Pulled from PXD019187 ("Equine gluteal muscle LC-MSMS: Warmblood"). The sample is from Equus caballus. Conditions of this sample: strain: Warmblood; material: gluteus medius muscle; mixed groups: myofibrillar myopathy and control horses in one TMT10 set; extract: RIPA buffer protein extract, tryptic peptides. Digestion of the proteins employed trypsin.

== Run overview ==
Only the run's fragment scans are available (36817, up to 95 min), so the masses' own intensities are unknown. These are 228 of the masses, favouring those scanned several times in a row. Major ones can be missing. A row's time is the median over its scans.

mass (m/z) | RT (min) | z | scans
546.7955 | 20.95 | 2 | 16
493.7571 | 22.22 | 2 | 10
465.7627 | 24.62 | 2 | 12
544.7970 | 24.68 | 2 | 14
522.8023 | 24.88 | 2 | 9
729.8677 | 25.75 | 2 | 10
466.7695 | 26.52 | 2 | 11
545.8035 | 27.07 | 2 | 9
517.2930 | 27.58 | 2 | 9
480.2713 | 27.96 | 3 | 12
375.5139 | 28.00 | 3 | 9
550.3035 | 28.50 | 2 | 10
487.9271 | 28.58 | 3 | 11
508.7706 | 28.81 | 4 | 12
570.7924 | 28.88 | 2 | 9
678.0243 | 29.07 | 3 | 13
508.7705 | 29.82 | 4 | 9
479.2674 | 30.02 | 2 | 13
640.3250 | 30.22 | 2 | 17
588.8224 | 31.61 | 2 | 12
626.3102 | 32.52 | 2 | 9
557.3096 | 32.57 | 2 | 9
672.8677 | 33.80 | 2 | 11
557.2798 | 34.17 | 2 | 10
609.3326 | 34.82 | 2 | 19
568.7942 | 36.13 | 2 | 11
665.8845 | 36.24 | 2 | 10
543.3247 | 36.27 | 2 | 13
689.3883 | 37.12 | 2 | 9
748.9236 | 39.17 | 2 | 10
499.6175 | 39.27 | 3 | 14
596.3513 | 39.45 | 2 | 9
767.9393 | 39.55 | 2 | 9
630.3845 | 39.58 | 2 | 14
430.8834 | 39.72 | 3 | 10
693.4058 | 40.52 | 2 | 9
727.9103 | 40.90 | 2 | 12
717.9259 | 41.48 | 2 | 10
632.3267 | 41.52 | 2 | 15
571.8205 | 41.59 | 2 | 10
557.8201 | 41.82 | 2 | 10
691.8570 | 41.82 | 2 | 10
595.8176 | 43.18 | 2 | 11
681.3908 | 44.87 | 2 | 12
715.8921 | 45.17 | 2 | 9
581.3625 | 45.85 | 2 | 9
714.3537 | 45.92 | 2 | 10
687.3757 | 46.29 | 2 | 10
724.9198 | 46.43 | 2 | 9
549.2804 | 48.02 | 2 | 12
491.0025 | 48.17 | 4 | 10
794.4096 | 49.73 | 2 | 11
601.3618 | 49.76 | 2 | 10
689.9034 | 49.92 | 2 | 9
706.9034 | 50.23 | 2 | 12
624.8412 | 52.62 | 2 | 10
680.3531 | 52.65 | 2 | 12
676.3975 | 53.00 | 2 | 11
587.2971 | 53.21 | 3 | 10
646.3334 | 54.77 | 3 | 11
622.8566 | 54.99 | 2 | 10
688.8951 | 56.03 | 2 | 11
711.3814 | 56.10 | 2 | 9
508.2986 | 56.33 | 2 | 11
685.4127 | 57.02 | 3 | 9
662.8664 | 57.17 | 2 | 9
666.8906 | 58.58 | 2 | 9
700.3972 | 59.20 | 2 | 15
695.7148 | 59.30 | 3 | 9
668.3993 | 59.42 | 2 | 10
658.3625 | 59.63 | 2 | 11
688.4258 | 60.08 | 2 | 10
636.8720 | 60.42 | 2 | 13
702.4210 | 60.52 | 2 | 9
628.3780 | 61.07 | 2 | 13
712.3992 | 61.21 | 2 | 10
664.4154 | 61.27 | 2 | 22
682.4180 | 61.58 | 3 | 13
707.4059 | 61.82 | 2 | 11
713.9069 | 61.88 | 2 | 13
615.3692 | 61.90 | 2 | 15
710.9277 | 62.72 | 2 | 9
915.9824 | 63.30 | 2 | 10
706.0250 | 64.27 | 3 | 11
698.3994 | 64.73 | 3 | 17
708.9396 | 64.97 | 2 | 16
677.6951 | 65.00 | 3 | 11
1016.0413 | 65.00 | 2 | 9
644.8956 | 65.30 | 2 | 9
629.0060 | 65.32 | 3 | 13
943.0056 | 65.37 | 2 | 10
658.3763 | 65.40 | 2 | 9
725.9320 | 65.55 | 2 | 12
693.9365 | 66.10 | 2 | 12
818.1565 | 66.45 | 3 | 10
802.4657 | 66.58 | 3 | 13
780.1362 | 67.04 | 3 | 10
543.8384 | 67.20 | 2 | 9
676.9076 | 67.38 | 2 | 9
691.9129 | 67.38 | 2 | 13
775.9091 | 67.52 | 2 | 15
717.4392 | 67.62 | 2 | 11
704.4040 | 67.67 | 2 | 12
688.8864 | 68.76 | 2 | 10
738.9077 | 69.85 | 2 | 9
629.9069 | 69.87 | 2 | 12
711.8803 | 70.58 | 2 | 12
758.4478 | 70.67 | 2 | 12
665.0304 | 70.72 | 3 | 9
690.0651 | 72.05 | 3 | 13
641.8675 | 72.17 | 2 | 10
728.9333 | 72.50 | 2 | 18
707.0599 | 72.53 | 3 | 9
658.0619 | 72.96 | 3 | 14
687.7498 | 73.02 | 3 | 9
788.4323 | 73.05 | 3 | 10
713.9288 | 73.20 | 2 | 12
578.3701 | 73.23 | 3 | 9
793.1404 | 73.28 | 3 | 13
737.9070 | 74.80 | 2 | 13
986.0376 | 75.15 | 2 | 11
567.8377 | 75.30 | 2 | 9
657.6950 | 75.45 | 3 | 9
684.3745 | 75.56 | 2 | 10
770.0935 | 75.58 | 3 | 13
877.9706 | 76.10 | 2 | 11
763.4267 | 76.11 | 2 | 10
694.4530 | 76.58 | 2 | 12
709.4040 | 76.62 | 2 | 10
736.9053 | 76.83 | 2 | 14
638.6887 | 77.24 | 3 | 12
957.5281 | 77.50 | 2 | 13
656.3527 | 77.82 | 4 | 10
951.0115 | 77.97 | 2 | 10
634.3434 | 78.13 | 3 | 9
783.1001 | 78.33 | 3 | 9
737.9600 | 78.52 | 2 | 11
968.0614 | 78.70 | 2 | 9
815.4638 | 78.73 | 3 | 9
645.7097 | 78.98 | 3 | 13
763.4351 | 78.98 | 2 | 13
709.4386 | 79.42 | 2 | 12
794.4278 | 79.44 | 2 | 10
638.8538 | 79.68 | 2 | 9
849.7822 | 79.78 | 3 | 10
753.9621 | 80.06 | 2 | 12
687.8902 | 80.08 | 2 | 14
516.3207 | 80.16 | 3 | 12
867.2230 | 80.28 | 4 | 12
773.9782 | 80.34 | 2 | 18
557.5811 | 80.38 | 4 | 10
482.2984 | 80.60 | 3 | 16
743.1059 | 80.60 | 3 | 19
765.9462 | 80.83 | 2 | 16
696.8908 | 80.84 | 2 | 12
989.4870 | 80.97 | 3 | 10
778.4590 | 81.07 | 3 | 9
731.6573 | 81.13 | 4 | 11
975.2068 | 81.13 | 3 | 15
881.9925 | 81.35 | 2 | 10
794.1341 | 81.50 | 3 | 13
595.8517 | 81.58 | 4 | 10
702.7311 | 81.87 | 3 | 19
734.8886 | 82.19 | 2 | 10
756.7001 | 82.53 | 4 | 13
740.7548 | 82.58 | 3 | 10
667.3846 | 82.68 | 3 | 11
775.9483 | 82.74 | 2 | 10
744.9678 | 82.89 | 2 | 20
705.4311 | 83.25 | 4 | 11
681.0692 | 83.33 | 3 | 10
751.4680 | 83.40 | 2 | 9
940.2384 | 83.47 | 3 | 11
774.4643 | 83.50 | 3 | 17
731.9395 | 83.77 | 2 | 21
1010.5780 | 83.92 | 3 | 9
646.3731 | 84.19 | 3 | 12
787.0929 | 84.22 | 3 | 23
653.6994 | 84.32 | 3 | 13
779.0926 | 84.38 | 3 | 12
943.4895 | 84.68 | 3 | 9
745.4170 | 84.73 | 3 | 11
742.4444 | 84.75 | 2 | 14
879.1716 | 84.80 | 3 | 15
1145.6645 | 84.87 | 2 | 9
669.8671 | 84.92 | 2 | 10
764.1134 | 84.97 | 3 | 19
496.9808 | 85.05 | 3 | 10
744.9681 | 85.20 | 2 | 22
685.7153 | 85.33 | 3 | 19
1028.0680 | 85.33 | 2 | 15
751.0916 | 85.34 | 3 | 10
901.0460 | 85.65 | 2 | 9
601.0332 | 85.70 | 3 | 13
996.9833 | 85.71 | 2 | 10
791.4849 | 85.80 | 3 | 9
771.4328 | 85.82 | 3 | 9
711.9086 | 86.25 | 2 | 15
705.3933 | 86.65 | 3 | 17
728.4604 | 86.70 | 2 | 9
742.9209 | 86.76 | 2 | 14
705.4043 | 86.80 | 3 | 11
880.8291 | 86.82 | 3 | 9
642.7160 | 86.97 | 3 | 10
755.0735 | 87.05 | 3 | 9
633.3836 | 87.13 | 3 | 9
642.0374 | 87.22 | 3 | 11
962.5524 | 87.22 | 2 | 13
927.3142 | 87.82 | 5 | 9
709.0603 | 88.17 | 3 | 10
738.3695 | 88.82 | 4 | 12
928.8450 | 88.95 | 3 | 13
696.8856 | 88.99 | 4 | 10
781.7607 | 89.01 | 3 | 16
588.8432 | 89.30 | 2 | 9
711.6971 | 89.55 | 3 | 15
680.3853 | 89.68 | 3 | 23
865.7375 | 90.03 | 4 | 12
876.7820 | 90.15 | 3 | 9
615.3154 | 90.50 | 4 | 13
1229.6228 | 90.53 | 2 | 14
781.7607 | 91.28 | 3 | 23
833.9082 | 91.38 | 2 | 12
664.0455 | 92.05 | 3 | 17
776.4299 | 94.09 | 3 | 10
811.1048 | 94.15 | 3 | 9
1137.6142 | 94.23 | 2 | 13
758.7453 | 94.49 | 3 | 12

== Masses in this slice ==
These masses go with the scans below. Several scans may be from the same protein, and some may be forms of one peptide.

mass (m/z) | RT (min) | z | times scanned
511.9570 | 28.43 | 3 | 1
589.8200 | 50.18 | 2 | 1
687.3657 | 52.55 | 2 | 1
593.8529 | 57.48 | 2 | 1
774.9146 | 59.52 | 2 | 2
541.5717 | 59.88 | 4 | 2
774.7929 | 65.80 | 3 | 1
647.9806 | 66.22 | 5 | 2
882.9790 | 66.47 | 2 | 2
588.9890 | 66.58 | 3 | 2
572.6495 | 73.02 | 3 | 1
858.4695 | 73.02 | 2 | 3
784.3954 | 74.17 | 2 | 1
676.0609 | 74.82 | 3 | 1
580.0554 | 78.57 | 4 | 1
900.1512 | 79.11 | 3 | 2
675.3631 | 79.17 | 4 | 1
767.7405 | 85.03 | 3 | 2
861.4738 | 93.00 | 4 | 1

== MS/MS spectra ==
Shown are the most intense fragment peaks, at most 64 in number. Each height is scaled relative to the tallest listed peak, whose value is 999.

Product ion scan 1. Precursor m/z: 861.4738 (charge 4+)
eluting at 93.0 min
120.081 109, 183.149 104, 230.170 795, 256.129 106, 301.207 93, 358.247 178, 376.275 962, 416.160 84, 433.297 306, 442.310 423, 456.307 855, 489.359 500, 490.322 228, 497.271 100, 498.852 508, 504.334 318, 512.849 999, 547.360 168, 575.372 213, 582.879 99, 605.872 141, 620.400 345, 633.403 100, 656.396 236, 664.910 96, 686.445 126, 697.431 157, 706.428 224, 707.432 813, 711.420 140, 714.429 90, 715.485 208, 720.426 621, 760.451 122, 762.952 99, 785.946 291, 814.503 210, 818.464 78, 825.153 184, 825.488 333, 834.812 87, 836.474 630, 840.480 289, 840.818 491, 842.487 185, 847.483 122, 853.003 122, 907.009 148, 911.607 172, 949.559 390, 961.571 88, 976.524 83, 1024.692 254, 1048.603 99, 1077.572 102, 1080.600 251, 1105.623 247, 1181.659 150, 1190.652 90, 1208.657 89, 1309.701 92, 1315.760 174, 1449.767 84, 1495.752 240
Labelled peaks: 376.275 is y1 +K[+229.1629], 433.297 is y2 +G, 504.334 is y3 +A, 575.372 is y4 +A, 760.451 is y6 +GQ, 847.483 is y7 +S, 976.524 is y8 +E, 1077.572 is y9 +T, 1190.652 is y10 +L, 490.322 is b2 +[+229.1629]-LF, 686.445 is b4 +PV, 814.503 is b5 +Q, 961.571 is b6 +F, 1048.603 is b7 +S, 1105.623 is b8 +G, 1315.760 is b10 +PL, 256.129 is int(PAS), 497.271 is int(PASGIA), 120.081 is imm F, 230.170 is intact tag
First choice: [+229.1629]-LFPVQFSGPLPASGIAPGTSVLTESGQAAGK[+229.1629] - near certain

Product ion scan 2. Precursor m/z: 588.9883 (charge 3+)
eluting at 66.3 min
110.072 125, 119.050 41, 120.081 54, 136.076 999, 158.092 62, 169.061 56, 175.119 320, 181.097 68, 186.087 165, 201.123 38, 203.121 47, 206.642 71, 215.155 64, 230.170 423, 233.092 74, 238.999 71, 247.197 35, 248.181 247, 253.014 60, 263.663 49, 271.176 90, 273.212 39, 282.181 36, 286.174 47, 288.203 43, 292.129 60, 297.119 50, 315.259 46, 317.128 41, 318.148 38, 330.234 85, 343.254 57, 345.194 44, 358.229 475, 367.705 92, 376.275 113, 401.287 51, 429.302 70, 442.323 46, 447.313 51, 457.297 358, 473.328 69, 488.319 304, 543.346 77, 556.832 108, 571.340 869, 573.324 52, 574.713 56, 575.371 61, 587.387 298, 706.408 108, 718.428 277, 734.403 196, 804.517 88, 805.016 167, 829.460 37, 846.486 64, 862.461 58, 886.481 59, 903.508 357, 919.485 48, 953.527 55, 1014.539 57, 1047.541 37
Labelled peaks: 175.119 is y1 +R, 288.203 is y2 +I, 401.287 is y3 +L, 488.319 is y4 +S, 587.387 is y5 +V, 718.428 is y6 +M, 846.486 is y7 +Q, 903.508 is y8 +G, 358.229 is b1 +[+229.1629]-Q, 457.297 is b2 +V, 571.340 is b3 +N, 734.403 is b4 +Y, 862.461 is b5 +Q, 919.485 is b6 +G, 1047.541 is b7 +Q, 158.092 is y1-NH3, 271.176 is y2-NH3, 829.460 is y7-NH3, 886.481 is y8-NH3, 1014.539 is y9-NH3, 330.234 is a1, 429.302 is a2, 543.346 is a3, 706.408 is a4, 186.087 is int(QG), 201.123 is int(SL), 292.129 is int(YQ), 317.128 is int(GQM), 318.148 is int(MVS), 136.076 is imm Y, 230.170 is intact tag
First choice: [+229.1629]-QVNYQGQMVSLIR - near certain

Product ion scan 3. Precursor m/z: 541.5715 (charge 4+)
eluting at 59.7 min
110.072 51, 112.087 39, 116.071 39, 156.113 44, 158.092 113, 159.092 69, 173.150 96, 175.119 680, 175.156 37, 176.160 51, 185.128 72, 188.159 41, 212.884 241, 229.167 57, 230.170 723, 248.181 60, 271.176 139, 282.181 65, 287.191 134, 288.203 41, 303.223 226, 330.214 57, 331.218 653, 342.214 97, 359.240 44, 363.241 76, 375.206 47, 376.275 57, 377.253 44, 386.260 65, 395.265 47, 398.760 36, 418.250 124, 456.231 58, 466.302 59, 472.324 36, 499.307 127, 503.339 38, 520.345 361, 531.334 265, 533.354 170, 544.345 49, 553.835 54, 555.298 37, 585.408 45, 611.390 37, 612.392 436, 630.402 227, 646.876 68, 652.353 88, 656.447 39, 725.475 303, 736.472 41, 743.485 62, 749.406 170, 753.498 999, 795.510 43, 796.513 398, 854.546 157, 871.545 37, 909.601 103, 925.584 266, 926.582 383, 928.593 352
Labelled peaks: 175.119 is y1 +R, 456.231 is y4 +HSG, 555.298 is y5 +V, 652.353 is y6 +P, 749.406 is y7 +P, 375.206 is y7(2+), 553.835 is y8(2+) +K[+229.1629], 646.876 is y9(2+) +W, 331.218 is b1 +[+229.1629]-T, 418.250 is b2 +S, 531.334 is b3 +L, 630.402 is b4 +V, 743.485 is b5 +L, 871.545 is b6 +Q, 158.092 is y1-NH3, 612.392 is b4-H2O, 725.475 is b5-H2O, 303.223 is a1, 503.339 is a3, 544.345 is int(WK[+229.1629]), 110.072 is imm H, 112.087 is imm R-NH3, 159.092 is imm W, 230.170 is intact tag
First choice: [+229.1629]-TSLVLQWK[+229.1629]PPVHSGR - near certain
Looks chimeric with: [+229.1629]-TPALIALR/2 at m/z 542.35, with 288.203 is y2, 359.240 is y3, 472.324 is y4, 499.307 is b3, 585.408 is y5, 656.447 is y6, 753.498 is y7, 796.513 is b6, 909.601 is b7

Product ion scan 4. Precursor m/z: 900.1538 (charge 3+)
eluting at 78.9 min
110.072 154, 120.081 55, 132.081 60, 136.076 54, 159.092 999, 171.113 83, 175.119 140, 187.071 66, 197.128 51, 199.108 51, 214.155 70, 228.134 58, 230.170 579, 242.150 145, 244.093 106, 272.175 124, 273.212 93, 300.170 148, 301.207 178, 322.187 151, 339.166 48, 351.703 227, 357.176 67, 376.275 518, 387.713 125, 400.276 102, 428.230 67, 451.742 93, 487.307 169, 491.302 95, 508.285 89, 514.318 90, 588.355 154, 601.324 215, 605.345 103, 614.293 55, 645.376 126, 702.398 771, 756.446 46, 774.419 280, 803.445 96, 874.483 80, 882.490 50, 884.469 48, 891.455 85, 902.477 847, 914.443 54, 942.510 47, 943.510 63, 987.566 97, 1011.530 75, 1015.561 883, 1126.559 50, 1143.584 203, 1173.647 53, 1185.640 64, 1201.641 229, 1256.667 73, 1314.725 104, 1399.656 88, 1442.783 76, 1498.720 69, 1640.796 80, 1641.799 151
Labelled peaks: 376.275 is y1 +K[+229.1629], 491.302 is y2 +D, 605.345 is y3 +N, 702.398 is y4 +P, 351.703 is y4(2+), 803.445 is y5 +T, 1143.584 is y8 +NEP, 1256.667 is y9 +I, 487.307 is b3 +[+229.1629]-TGV, 588.355 is b4 +T, 645.376 is b5 +G, 774.419 is b6 +E, 902.477 is b7 +Q, 1015.561 is b8 +I, 1201.641 is b9 +W, 1314.725 is b10 +L, 1442.783 is b11 +Q, 882.490 is y6-H2O, 1011.530 is y7-H2O, 1126.559 is y8-NH3, 884.469 is b7-H2O, 874.483 is a7, 987.566 is a8, 1173.647 is a9, 171.113 is int(PT-CO), 187.071 is int(GE), 199.108 is int(PT), 214.155 is int(QI-CO), 228.134 is int(IN), 242.150 is int(QI), 244.093 is int(NE), 272.175 is int(IW-CO), 300.170 is int(IW), 339.166 is int(INE-H2O), 357.176 is int(INE), 428.230 is int(QIW), 159.092 is imm W, 230.170 is intact tag
First choice: [+229.1629]-TGVTGEQIWLQINEPTPNDK[+229.1629] - near certain
Looks chimeric with: [+229.1629]-AVNLEEGIEYEFR/2 at m/z 899.46, with 175.119 is y1, 322.187 is y2, 400.276 is b2, 514.318 is b3, 614.293 is y4, 756.446 is b5, 942.510 is b7

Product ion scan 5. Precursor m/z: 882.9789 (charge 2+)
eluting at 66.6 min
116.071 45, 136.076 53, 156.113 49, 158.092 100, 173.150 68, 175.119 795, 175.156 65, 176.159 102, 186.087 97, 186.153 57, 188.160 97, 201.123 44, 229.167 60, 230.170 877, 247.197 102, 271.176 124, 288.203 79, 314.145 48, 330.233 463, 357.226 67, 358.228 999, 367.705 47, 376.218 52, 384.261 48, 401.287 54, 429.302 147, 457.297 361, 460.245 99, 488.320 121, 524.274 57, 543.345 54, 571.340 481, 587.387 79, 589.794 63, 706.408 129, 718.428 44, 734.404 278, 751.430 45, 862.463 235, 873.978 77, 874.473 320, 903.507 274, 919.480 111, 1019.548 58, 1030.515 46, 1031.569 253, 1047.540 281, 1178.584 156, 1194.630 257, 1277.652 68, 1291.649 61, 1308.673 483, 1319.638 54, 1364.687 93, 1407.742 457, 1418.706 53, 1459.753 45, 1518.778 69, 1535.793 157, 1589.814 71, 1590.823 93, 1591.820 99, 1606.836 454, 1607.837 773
The same neutral mass as scan 2, in a different charge state and at about the same time. The peaks in common include scan 2's b7, y1, y2, y3, y4, y5, y6 and y8.
Labelled peaks: 175.119 is y1 +R, 288.203 is y2 +I, 401.287 is y3 +L, 488.320 is y4 +S, 587.387 is y5 +V, 718.428 is y6 +M, 903.507 is y8 +GQ, 1031.569 is y9 +Q, 1194.630 is y10 +Y, 1308.673 is y11 +N, 1407.742 is y12 +V, 358.228 is b1 +[+229.1629]-Q, 457.297 is b2 +V, 571.340 is b3 +N, 734.404 is b4 +Y, 862.463 is b5 +Q, 919.480 is b6 +G, 1047.540 is b7 +Q, 1178.584 is b8 +M, 1277.652 is b9 +V, 1364.687 is b10 +S, 158.092 is y1-NH3, 271.176 is y2-NH3, 384.261 is y3-NH3, 1291.649 is y11-NH3, 1030.515 is b7-NH3, 1459.753 is b11-H2O, 330.233 is a1, 429.302 is a2, 543.345 is a3, 706.408 is a4, 1019.548 is a7, 873.978 is precursor-H2O(2+), 874.473 is precursor-NH3(2+), 186.087 is int(QG), 201.123 is int(SL), 314.145 is int(QGQ), 136.076 is imm Y, 230.170 is intact tag
First choice: [+229.1629]-QVNYQGQMVSLIR - near certain

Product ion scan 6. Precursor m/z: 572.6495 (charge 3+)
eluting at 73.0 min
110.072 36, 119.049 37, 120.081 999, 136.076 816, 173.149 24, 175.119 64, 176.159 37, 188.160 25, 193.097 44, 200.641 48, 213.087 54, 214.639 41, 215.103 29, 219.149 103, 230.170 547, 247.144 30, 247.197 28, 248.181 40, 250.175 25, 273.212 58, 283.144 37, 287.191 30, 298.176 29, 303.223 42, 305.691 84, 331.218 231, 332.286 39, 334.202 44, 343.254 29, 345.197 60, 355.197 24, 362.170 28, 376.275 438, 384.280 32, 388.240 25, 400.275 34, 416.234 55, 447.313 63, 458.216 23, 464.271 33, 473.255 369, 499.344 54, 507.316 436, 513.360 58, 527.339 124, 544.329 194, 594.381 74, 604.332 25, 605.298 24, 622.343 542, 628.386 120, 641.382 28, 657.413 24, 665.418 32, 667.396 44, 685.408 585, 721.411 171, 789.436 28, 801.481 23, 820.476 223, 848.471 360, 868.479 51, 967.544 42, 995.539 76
Labelled peaks: 376.275 is y1 +K[+229.1629], 507.316 is y2 +M, 622.343 is y3 +D, 721.411 is y4 +V, 868.479 is y5 +F, 331.218 is b1 +[+229.1629]-T, 527.339 is b3 +PV, 628.386 is b4 +T, 685.408 is b5 +G, 848.471 is b6 +Y, 995.539 is b7 +F, 604.332 is y3-H2O, 667.396 is b5-H2O, 303.223 is a1, 400.275 is a2, 499.344 is a3, 657.413 is a5, 820.476 is a6, 967.544 is a7, 215.103 is int(VD), 219.149 is int(FV-CO), 247.144 is int(FV), 298.176 is int(PVT), 355.197 is int(PVTG), 362.170 is int(FVD), 120.081 is imm F, 136.076 is imm Y, 230.170 is intact tag
First choice: [+229.1629]-TPVTGYFVDMK[+229.1629] - near certain
Looks chimeric with: [+229.1629]-LGLM[+15.9949]EM[+15.9949]IAFAK[+229.1629]/3 at m/z 571.99, with 447.313 is y2, 513.360 is b3, 594.381 is y3, 665.418 is y4, 789.436 is b5

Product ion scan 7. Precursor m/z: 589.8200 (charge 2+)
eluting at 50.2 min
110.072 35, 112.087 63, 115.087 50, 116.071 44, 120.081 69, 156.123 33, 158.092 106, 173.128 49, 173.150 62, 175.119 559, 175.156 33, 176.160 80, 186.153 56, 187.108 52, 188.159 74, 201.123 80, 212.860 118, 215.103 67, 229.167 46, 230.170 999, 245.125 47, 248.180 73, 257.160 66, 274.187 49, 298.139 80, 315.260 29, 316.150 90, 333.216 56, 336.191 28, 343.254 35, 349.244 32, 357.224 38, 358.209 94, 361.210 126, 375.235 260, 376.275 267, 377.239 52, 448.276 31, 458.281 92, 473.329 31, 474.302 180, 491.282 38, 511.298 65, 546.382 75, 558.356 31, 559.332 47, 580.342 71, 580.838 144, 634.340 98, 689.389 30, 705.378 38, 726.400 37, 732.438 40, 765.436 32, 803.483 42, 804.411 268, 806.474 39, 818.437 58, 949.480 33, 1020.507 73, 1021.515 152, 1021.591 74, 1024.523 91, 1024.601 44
Labelled peaks: 175.119 is y1 +R, 375.235 is y3 +LS, 818.437 is y7, 361.210 is b1 +[+229.1629]-M, 689.389 is b4 +LNT, 804.411 is b5 +D, 158.092 is y1-NH3, 245.125 is y2-NH3, 357.224 is y3-H2O, 358.209 is y3-NH3, 333.216 is a1, 298.139 is int(DLS-H2O), 316.150 is int(DLS), 112.087 is imm R-NH3, 230.170 is intact tag
First choice: [+229.1629]-MLNTDLSR - near certain

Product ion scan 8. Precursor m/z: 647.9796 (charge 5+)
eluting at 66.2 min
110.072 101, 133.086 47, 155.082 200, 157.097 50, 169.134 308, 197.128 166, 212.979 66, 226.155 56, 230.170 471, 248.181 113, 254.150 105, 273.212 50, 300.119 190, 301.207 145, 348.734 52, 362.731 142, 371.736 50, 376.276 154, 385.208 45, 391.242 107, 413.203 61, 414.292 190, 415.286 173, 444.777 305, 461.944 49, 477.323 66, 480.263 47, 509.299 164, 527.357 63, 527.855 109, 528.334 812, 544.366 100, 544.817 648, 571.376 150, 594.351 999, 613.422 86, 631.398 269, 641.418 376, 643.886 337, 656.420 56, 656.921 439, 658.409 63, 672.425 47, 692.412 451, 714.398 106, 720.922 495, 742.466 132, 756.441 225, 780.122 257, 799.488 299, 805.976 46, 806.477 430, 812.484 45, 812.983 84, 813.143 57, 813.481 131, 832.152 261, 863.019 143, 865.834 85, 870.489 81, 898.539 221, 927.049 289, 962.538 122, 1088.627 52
Labelled peaks: 376.276 is y1 +K[+229.1629], 477.323 is y2 +T, 631.398 is y4 +PG, 444.777 is y6(2+) +TR, 509.299 is y7(2+) +E, 1088.627 is y8 +A, 544.817 is y8(2+), 594.351 is y9(2+) +V, 643.886 is y10(2+) +V, 692.412 is y11(2+) +P, 461.944 is y11(3+), 720.922 is y12(2+) +G, 756.441 is y13(2+) +A, 812.983 is y14(2+) +L, 870.489 is y15(2+) +D, 962.538 is y17(2+) +PS, 780.122 is y19(3+) +GK[+229.1629], 813.143 is y20(3+) +V, 832.152 is y21(3+) +G, 865.834 is y22(3+) +T, 301.207 is b1 +[+229.1629]-A, 414.292 is b2 +I, 528.334 is b3 +N, 641.418 is b4 +L, 742.466 is b5 +T, 799.488 is b6 +G, 656.921 is b9(2+) +VGK[+229.1629], 806.477 is b12(2+) +PSD, 863.019 is b13(2+) +L, 927.049 is b15(2+) +AG, 273.212 is a1, 613.422 is a4, 155.082 is int(GP), 157.097 is int(GV), 169.134 is int(PV-CO), 197.128 is int(PV), 254.150 is int(GPV), 300.119 is int(PSD), 413.203 is int(PSDL), 415.286 is int(GK[+229.1629]), 571.376 is int(GVGK[+229.1629]), 230.170 is intact tag, 813.481 is y20(3+) isotope
First choice: [+229.1629]-AINLTGVGK[+229.1629]PSDLAGPVVAETRPGTK[+229.1629] - near certain

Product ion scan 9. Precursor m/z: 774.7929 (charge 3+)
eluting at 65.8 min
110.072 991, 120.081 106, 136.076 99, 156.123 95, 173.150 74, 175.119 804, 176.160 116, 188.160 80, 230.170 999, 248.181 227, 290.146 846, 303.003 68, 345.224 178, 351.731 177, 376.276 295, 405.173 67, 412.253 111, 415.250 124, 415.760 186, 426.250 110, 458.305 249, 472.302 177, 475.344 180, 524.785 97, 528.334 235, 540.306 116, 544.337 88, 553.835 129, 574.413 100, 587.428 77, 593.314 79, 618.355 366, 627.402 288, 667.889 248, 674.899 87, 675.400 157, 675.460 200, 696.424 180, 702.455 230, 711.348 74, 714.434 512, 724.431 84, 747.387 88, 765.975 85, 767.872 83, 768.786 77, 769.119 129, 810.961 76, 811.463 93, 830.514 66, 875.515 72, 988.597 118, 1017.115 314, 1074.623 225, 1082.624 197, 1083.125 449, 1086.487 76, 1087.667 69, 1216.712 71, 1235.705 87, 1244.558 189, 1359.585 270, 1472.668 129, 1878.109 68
Labelled peaks: 175.119 is y1 +R, 290.146 is y2 +D, 405.173 is y3 +D, 875.515 is y5 +LK[+229.1629], 988.597 is y6 +I, 1087.667 is y7 +V, 544.337 is y7(2+), 1216.712 is y8 +E, 810.961 is y12(2+), 587.428 is b1 +[+229.1629]-K[+229.1629], 702.455 is b2 +D, 351.731 is b2(2+), 830.514 is b4 +AG, 415.760 is b4(2+), 472.302 is b5(2+) +I, 553.835 is b6(2+) +Y, 1235.705 is b7 +E, 618.355 is b7(2+), 667.889 is b8(2+) +V, 724.431 is b9(2+) +I, 1017.115 is b12(2+) +LK[+229.1629]D, 1074.623 is b13(2+) +D, 768.786 is precursor-H2O(3+), 769.119 is precursor-NH3(3+), 136.076 is imm Y, 230.170 is intact tag, 811.463 is y12(2+) isotope
First choice: [+229.1629]-K[+229.1629]DAGIYEVILK[+229.1629]DDR - near certain

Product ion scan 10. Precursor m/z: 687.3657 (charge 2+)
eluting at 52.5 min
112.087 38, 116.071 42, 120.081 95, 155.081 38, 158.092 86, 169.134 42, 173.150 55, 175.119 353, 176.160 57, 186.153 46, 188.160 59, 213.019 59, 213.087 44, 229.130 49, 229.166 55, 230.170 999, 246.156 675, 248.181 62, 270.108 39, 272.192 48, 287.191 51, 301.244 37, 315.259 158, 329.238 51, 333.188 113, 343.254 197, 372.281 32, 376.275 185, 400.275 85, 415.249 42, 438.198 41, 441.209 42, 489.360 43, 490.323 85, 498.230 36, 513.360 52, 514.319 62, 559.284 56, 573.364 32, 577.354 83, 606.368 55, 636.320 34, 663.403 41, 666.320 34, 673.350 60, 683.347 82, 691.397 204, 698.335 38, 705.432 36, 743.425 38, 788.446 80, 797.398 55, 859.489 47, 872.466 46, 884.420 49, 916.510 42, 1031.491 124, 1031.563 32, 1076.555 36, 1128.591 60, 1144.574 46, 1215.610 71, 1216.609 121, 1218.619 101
Labelled peaks: 175.119 is y1 +R, 246.156 is y2 +A, 683.347 is y7, 884.420 is y9 +SN, 1031.491 is y10 +F, 343.254 is b1 +[+229.1629]-I, 490.323 is b2 +F, 577.354 is b3 +S, 691.397 is b4 +N, 788.446 is b5 +P, 859.489 is b6 +A, 916.510 is b7 +G, 1128.591 is b9 +PD, 158.092 is y1-NH3, 229.130 is y2-NH3, 441.209 is y4-NH3, 498.230 is y5-NH3, 666.320 is y7-NH3, 315.259 is a1, 663.403 is a4, 155.081 is int(GP), 213.087 is int(PD), 270.108 is int(GPD), 438.198 is int(PAGPD), 112.087 is imm R-NH3, 120.081 is imm F, 230.170 is intact tag
First choice: [+229.1629]-IFSNPAGPDAR - near certain

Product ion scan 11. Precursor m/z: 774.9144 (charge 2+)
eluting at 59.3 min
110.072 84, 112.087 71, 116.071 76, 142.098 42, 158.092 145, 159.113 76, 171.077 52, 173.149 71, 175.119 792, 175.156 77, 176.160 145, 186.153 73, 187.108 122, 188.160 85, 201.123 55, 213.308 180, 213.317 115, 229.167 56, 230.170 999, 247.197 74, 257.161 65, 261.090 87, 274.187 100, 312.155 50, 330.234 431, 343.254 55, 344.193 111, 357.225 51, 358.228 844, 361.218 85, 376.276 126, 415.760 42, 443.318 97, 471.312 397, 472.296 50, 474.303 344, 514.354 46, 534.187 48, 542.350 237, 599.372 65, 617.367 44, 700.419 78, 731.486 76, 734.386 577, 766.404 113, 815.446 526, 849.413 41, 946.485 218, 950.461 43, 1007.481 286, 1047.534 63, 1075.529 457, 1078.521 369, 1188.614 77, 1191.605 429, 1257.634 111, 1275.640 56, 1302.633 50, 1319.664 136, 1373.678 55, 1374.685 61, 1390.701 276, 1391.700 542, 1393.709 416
Labelled peaks: 175.119 is y1 +R, 274.187 is y2 +V, 361.218 is y3 +S, 474.303 is y4 +I, 734.386 is y6 +ME, 849.413 is y7 +D, 950.461 is y8 +T, 1007.481 is y9 +G, 1078.521 is y10 +A, 1191.605 is y11 +L, 358.228 is b1 +[+229.1629]-Q, 471.312 is b2 +L, 542.350 is b3 +A, 599.372 is b4 +G, 700.419 is b5 +T, 815.446 is b6 +D, 946.485 is b7 +M, 1075.529 is b8 +E, 1188.614 is b9 +I, 1275.640 is b10 +S, 158.092 is y1-NH3, 257.161 is y2-NH3, 344.193 is y3-NH3, 1257.634 is b10-H2O, 330.234 is a1, 443.318 is a2, 514.354 is a3, 1047.534 is a8, 766.404 is precursor-NH3(2+), 159.113 is int(SV-CO), 187.108 is int(SV), 201.123 is int(IS), 261.090 is int(ME), 112.087 is imm R-NH3, 230.170 is intact tag
First choice: [+229.1629]-QLAGTDMEISVR - near certain

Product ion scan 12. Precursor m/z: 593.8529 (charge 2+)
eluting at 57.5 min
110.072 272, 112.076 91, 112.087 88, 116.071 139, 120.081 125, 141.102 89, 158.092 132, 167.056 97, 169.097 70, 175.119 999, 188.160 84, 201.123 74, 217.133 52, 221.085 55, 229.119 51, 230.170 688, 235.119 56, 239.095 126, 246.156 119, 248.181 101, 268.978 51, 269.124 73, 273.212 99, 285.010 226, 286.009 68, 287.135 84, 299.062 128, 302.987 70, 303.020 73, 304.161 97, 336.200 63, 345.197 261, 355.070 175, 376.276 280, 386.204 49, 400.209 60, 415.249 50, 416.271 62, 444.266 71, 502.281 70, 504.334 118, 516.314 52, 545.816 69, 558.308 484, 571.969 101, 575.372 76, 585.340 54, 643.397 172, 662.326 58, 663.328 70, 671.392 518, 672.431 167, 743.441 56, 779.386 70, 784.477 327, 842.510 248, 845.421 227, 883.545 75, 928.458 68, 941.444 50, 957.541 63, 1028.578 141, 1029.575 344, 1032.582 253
Labelled peaks: 175.119 is y1 +R, 304.161 is y2 +E, 516.314 is y4 +LV, 743.441 is y6 +NI, 842.510 is y7 +V, 345.197 is b1 +[+229.1629]-D, 444.266 is b2 +V, 558.308 is b3 +N, 671.392 is b4 +I, 784.477 is b5 +L, 883.545 is b6 +V, 158.092 is y1-NH3, 287.135 is y2-NH3, 386.204 is y3-NH3, 416.271 is a2, 643.397 is a4, 585.340 is precursor-NH3(2+), 112.087 is imm R-NH3, 230.170 is intact tag
First choice: [+229.1629]-DVNILVER - near certain

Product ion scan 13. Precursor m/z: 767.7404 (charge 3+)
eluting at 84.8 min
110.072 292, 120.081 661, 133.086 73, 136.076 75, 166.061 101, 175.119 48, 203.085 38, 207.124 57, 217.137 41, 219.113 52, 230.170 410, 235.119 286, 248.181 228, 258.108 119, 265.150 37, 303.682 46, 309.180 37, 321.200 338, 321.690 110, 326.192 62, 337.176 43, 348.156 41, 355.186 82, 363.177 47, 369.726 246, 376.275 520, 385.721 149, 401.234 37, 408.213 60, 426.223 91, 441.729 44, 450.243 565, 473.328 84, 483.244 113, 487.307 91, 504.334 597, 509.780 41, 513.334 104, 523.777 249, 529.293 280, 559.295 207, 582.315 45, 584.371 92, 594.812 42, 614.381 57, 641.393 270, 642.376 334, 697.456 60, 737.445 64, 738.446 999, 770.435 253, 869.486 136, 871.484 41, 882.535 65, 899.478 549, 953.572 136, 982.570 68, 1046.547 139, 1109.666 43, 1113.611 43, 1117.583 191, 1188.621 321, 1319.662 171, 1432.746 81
Labelled peaks: 376.275 is y1 +K[+229.1629], 504.334 is y2 +Q, 641.393 is y3 +H, 321.200 is y3(2+), 738.446 is y4 +P, 369.726 is y4(2+), 869.486 is y5 +M, 982.570 is y6 +L, 1113.611 is y7 +M, 401.234 is b2 +[+229.1629]-GN, 529.293 is b3 +Q, 642.376 is b4 +L, 770.435 is b5 +Q, 899.478 is b6 +E, 1046.547 is b7 +F, 1117.583 is b8 +A, 1188.621 is b9 +A, 1319.662 is b10 +M, 1432.746 is b11 +L, 487.307 is y2-NH3, 614.381 is a4, 871.484 is a6, 203.085 is int(AM), 207.124 is int(PH-CO), 219.113 is int(FA), 235.119 is int(PH), 258.108 is int(QE), 348.156 is int(EFA), 363.177 is int(PHQ), 110.072 is imm H, 120.081 is imm F, 230.170 is intact tag
First choice: [+229.1629]-GNQLQEFAAMLMPHQK[+229.1629] - near certain

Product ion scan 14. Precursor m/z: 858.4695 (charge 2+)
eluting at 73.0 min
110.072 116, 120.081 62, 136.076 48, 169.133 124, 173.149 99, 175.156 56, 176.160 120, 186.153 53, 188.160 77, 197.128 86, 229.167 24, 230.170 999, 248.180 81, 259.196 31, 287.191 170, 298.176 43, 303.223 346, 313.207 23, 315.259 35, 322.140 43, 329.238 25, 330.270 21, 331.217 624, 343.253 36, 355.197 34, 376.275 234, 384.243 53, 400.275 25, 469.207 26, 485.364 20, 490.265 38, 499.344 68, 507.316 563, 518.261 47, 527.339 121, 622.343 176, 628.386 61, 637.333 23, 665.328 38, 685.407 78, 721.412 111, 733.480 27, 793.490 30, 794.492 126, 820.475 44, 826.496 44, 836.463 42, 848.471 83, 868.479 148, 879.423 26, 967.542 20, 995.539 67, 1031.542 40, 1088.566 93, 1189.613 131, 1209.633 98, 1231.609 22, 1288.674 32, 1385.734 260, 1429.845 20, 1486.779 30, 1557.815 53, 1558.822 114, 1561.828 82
Same neutral mass as scan 6, in a different charge state and at about the same time. Shared peaks include scan 6's b5, b6, b7, y1, y2, y3, y4 and y5.
Labelled peaks: 376.275 is y1 +K[+229.1629], 507.316 is y2 +M, 622.343 is y3 +D, 721.412 is y4 +V, 868.479 is y5 +F, 1031.542 is y6 +Y, 1088.566 is y7 +G, 1189.613 is y8 +T, 1288.674 is y9 +V, 1385.734 is y10 +P, 331.217 is b1 +[+229.1629]-T, 527.339 is b3 +PV, 628.386 is b4 +T, 685.407 is b5 +G, 848.471 is b6 +Y, 995.539 is b7 +F, 1209.633 is b9 +VD, 303.223 is a1, 400.275 is a2, 499.344 is a3, 820.475 is a6, 967.542 is a7, 169.133 is int(PV-CO), 197.128 is int(PV), 298.176 is int(PVT), 322.140 is int(TGY), 355.197 is int(PVTG), 469.207 is int(TGYF), 518.261 is int(PVTGY), 665.328 is int(PVTGYF), 120.081 is imm F, 136.076 is imm Y, 230.170 is intact tag
First choice: [+229.1629]-TPVTGYFVDMK[+229.1629] - near certain

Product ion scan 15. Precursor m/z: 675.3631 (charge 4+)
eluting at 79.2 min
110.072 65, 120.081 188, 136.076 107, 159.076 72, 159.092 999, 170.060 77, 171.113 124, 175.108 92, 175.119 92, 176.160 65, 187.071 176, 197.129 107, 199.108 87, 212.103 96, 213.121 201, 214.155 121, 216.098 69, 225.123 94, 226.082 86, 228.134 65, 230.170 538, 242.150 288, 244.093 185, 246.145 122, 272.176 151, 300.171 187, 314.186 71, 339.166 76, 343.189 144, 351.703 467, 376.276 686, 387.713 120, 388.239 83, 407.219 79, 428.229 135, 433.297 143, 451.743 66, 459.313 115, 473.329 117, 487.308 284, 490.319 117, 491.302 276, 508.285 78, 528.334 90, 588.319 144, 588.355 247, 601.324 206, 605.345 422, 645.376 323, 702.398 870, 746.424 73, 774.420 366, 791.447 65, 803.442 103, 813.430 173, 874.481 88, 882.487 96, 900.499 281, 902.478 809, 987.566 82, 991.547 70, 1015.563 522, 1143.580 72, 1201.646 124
The same neutral mass as scan 4, at another charge and at about the same time. Recurring here: that scan's b9, y1, y2, y3, y4, y4(2+), y5 and y8.
Labelled peaks: 376.276 is y1 +K[+229.1629], 491.302 is y2 +D, 605.345 is y3 +N, 702.398 is y4 +P, 351.703 is y4(2+), 803.442 is y5 +T, 900.499 is y6 +P, 1143.580 is y8 +NE, 388.239 is b2 +[+229.1629]-TG, 487.308 is b3 +V, 588.355 is b4 +T, 645.376 is b5 +G, 774.420 is b6 +E, 902.478 is b7 +Q, 1015.563 is b8 +I, 1201.646 is b9 +W, 588.319 is y3-NH3, 343.189 is y4-NH3(2+), 882.487 is y6-H2O, 459.313 is a3, 746.424 is a6, 874.481 is a7, 987.566 is a8, 159.076 is int(TG), 171.113 is int(PT-CO), 187.071 is int(GE), 199.108 is int(PT), 212.103 is int(PN), 214.155 is int(QI-CO), 216.098 is int(NE-CO), 226.082 is int(NE-H2O), 228.134 is int(IN), 242.150 is int(QI), 244.093 is int(NE), 272.176 is int(IW-CO), 300.171 is int(IW), 428.229 is int(QIW), 159.092 is imm W, 230.170 is intact tag
First choice: [+229.1629]-TGVTGEQIWLQINEPTPNDK[+229.1629] - near certain

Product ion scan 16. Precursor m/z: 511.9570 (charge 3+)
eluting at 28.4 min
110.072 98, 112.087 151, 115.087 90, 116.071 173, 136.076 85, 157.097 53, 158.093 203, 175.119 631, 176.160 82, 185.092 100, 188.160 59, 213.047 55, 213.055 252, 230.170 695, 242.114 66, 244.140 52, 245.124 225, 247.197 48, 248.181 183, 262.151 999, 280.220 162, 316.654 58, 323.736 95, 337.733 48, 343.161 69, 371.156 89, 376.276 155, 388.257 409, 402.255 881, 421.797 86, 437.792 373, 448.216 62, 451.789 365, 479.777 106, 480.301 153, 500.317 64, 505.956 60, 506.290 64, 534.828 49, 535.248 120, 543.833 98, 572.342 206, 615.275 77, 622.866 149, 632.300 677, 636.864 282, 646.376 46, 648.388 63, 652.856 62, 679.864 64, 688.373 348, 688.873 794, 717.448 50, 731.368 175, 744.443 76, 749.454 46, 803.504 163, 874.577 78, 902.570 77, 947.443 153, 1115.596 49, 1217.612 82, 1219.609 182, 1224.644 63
Labelled peaks: 175.119 is y1 +R, 262.151 is y2 +S, 448.216 is y4 +GE, 535.248 is y5 +S, 632.300 is y6 +P, 316.654 is y6(2+), 731.368 is y7 +V, 947.443 is y9 +SE, 337.733 is b2(2+) +[+229.1629]-K[+229.1629]S, 803.504 is b3 +E, 402.255 is b3(2+), 902.570 is b4 +V, 451.789 is b4(2+), 500.317 is b5(2+) +P, 543.833 is b6(2+) +S, 572.342 is b7(2+) +G, 636.864 is b8(2+) +E, 158.093 is y1-NH3, 244.140 is y2-H2O, 245.124 is y2-NH3, 615.275 is y6-NH3, 534.828 is b6-H2O(2+), 874.577 is a4, 505.956 is precursor-H2O(3+), 157.097 is int(PS-CO), 185.092 is int(PS), 242.114 is int(PSG), 371.156 is int(PSGE), 112.087 is imm R-NH3, 230.170 is intact tag, 506.290 is precursor-H2O(3+) isotope
First choice: [+229.1629]-K[+229.1629]SEVPSGESR - near certain

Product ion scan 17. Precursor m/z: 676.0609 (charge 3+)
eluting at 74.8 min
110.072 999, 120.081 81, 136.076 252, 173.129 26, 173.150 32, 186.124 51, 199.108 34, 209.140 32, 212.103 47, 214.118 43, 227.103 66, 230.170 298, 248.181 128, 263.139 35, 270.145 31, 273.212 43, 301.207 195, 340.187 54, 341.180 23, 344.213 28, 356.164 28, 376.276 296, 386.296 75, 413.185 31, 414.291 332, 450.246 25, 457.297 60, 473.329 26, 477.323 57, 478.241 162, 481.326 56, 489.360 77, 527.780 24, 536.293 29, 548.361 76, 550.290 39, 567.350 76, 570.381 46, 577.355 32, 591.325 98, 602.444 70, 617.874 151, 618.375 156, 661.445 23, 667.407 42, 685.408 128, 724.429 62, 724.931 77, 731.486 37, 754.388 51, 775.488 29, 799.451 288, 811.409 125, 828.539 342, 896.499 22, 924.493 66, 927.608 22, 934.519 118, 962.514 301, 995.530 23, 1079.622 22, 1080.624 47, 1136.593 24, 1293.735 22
Labelled peaks: 376.276 is y1 +K[+229.1629], 489.360 is y2 +I, 602.444 is y3 +L, 731.486 is y4 +E, 828.539 is y5 +P, 927.608 is y6 +V, 344.213 is b1 +[+229.1629]-N, 457.297 is b2 +L, 570.381 is b3 +L, 685.408 is b4 +D, 799.451 is b5 +N, 962.514 is b6 +Y, 550.290 is b7(2+) +H, 934.519 is a6, 199.108 is int(PE-CO), 227.103 is int(PE), 340.187 is int(PEL), 110.072 is imm H, 136.076 is imm Y, 230.170 is intact tag
First choice: [+229.1629]-NLLDNYHVPELIK[+229.1629] - near certain

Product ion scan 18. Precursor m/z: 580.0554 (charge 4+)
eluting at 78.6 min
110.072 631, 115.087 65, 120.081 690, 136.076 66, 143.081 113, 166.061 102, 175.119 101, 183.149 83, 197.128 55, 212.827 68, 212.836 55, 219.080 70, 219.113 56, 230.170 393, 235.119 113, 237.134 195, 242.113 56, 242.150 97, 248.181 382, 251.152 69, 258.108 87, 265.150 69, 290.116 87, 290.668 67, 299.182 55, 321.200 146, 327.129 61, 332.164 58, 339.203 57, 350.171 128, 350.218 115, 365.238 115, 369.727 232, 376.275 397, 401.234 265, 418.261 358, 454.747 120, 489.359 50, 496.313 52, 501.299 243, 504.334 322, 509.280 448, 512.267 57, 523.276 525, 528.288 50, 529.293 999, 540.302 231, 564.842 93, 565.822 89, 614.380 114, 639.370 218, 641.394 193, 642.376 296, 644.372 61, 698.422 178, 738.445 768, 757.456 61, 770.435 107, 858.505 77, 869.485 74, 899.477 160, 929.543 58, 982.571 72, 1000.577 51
Relative to scan 13, this peptide measures about 15.99 Da heavier. Recurring here: scan 13's y1, y2, y3, y3(2+), y4, y4(2+), y5 and y6.
Labelled peaks: 376.275 is y1 +K[+229.1629], 504.334 is y2 +Q, 641.394 is y3 +H, 321.200 is y3(2+), 738.445 is y4 +P, 369.727 is y4(2+), 869.485 is y5 +M, 982.571 is y6 +L, 401.234 is b2 +[+229.1629]-GN, 529.293 is b3 +Q, 642.376 is b4 +L, 770.435 is b5 +Q, 899.477 is b6 +E, 512.267 is b3-NH3, 501.299 is a3, 614.380 is a4, 115.087 is int(AA-CO), 143.081 is int(AA), 219.080 is int(AM[+15.9949]), 219.113 is int(FA), 235.119 is int(PH), 242.150 is int(QL), 258.108 is int(QE), 290.116 is int(AAM[+15.9949]), 332.164 is int(AM[+15.9949]L), 110.072 is imm H, 120.081 is imm F, 230.170 is intact tag
First choice: [+229.1629]-GNQLQEFAAM[+15.9949]LMPHQK[+229.1629] - very likely

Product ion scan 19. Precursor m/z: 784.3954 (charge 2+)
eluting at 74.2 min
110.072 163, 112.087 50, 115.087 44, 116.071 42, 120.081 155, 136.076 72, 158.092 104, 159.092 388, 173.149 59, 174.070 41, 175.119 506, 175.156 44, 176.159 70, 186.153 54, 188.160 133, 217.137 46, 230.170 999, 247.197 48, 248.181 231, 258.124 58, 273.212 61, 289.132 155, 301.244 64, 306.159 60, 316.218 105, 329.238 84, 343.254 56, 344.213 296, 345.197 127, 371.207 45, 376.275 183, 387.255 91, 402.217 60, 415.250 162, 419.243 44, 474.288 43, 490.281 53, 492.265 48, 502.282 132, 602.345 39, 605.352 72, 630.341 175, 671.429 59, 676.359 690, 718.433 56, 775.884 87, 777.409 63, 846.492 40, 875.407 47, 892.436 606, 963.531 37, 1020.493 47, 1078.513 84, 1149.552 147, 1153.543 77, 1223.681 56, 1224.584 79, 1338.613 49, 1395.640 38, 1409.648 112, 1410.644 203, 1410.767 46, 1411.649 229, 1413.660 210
Labelled peaks: 175.119 is y1 +R, 306.159 is y2 +M, 419.243 is y3 +L, 490.281 is y4 +A, 676.359 is y5 +W, 1153.543 is y9, 1224.584 is y10 +A, 344.213 is b1 +[+229.1629]-N, 415.250 is b2 +A, 502.282 is b3 +S, 630.341 is b4 +Q, 777.409 is b5 +F, 892.436 is b6 +D, 1078.513 is b7 +W, 1149.552 is b8 +A, 158.092 is y1-NH3, 289.132 is y2-NH3, 402.217 is y3-NH3, 875.407 is b6-NH3, 316.218 is a1, 387.255 is a2, 474.288 is a3, 602.345 is a4, 775.884 is precursor-NH3(2+), 258.124 is int(WA), 371.207 is int(WAL), 112.087 is imm R-NH3, 120.081 is imm F, 159.092 is imm W, 230.170 is intact tag
First choice: [+229.1629]-NASQFDWALMR - near certain

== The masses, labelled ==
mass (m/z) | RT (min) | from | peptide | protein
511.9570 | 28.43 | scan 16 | [+229.1629]-K[+229.1629]SEVPSGESR | EIF3C
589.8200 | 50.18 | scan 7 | [+229.1629]-MLNTDLSR | RPL4
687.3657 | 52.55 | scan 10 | [+229.1629]-IFSNPAGPDAR | PHOSPHO1
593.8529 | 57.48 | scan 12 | [+229.1629]-DVNILVER | LRPPRC
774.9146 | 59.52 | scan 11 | [+229.1629]-QLAGTDMEISVR | CAPN1
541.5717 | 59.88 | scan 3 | [+229.1629]-TSLVLQWK[+229.1629]PPVHSGR | MYOM1
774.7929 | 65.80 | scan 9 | [+229.1629]-K[+229.1629]DAGIYEVILK[+229.1629]DDR | MYOM1
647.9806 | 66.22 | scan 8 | [+229.1629]-AINLTGVGK[+229.1629]PSDLAGPVVAETRPGTK[+229.1629] | MYOM1
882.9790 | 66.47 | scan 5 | [+229.1629]-QVNYQGQMVSLIR | CAPN1
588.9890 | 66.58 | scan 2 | [+229.1629]-QVNYQGQMVSLIR | CAPN1
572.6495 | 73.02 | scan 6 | [+229.1629]-TPVTGYFVDMK[+229.1629] | MYOM1
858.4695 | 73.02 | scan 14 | [+229.1629]-TPVTGYFVDMK[+229.1629] | MYOM1
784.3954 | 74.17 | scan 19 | [+229.1629]-NASQFDWALMR | LRPPRC
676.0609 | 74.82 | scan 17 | [+229.1629]-NLLDNYHVPELIK[+229.1629] | LRPPRC
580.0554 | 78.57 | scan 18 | [+229.1629]-GNQLQEFAAM[+15.9949]LMPHQK[+229.1629] | COPS4
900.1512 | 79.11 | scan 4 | [+229.1629]-TGVTGEQIWLQINEPTPNDK[+229.1629] | MYOM1
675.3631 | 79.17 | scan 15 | [+229.1629]-TGVTGEQIWLQINEPTPNDK[+229.1629] | MYOM1
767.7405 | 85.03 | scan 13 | [+229.1629]-GNQLQEFAAMLMPHQK[+229.1629] | COPS4
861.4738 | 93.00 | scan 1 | [+229.1629]-LFPVQFSGPLPASGIAPGTSVLTESGQAAGK[+229.1629] | IBA57

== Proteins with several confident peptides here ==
- Scans 2, 5 and 11: 2 peptides of Calpain-1 catalytic subunit (CAPN1, A0A9L0T9Z7). These scans cover residues 295-307 and 568-579 of its 729 residues.
- Scans 3, 4, 6, 8, 9, 14 and 15: 5 peptides of Myomesin-1 (MYOM1, A0A9L0SLX0). These scans cover residues 1062-1087, 1126-1151, 1430-1443 and 1516-1535 of its 1693 residues.
- Scans 12, 17 and 19: 3 peptides of Leucine-rich PPR motif-containing protein, mitochondrial (LRPPRC, A0A9L0T6V8). These scans cover residues 80-90 and 629-649 of its 1369 residues.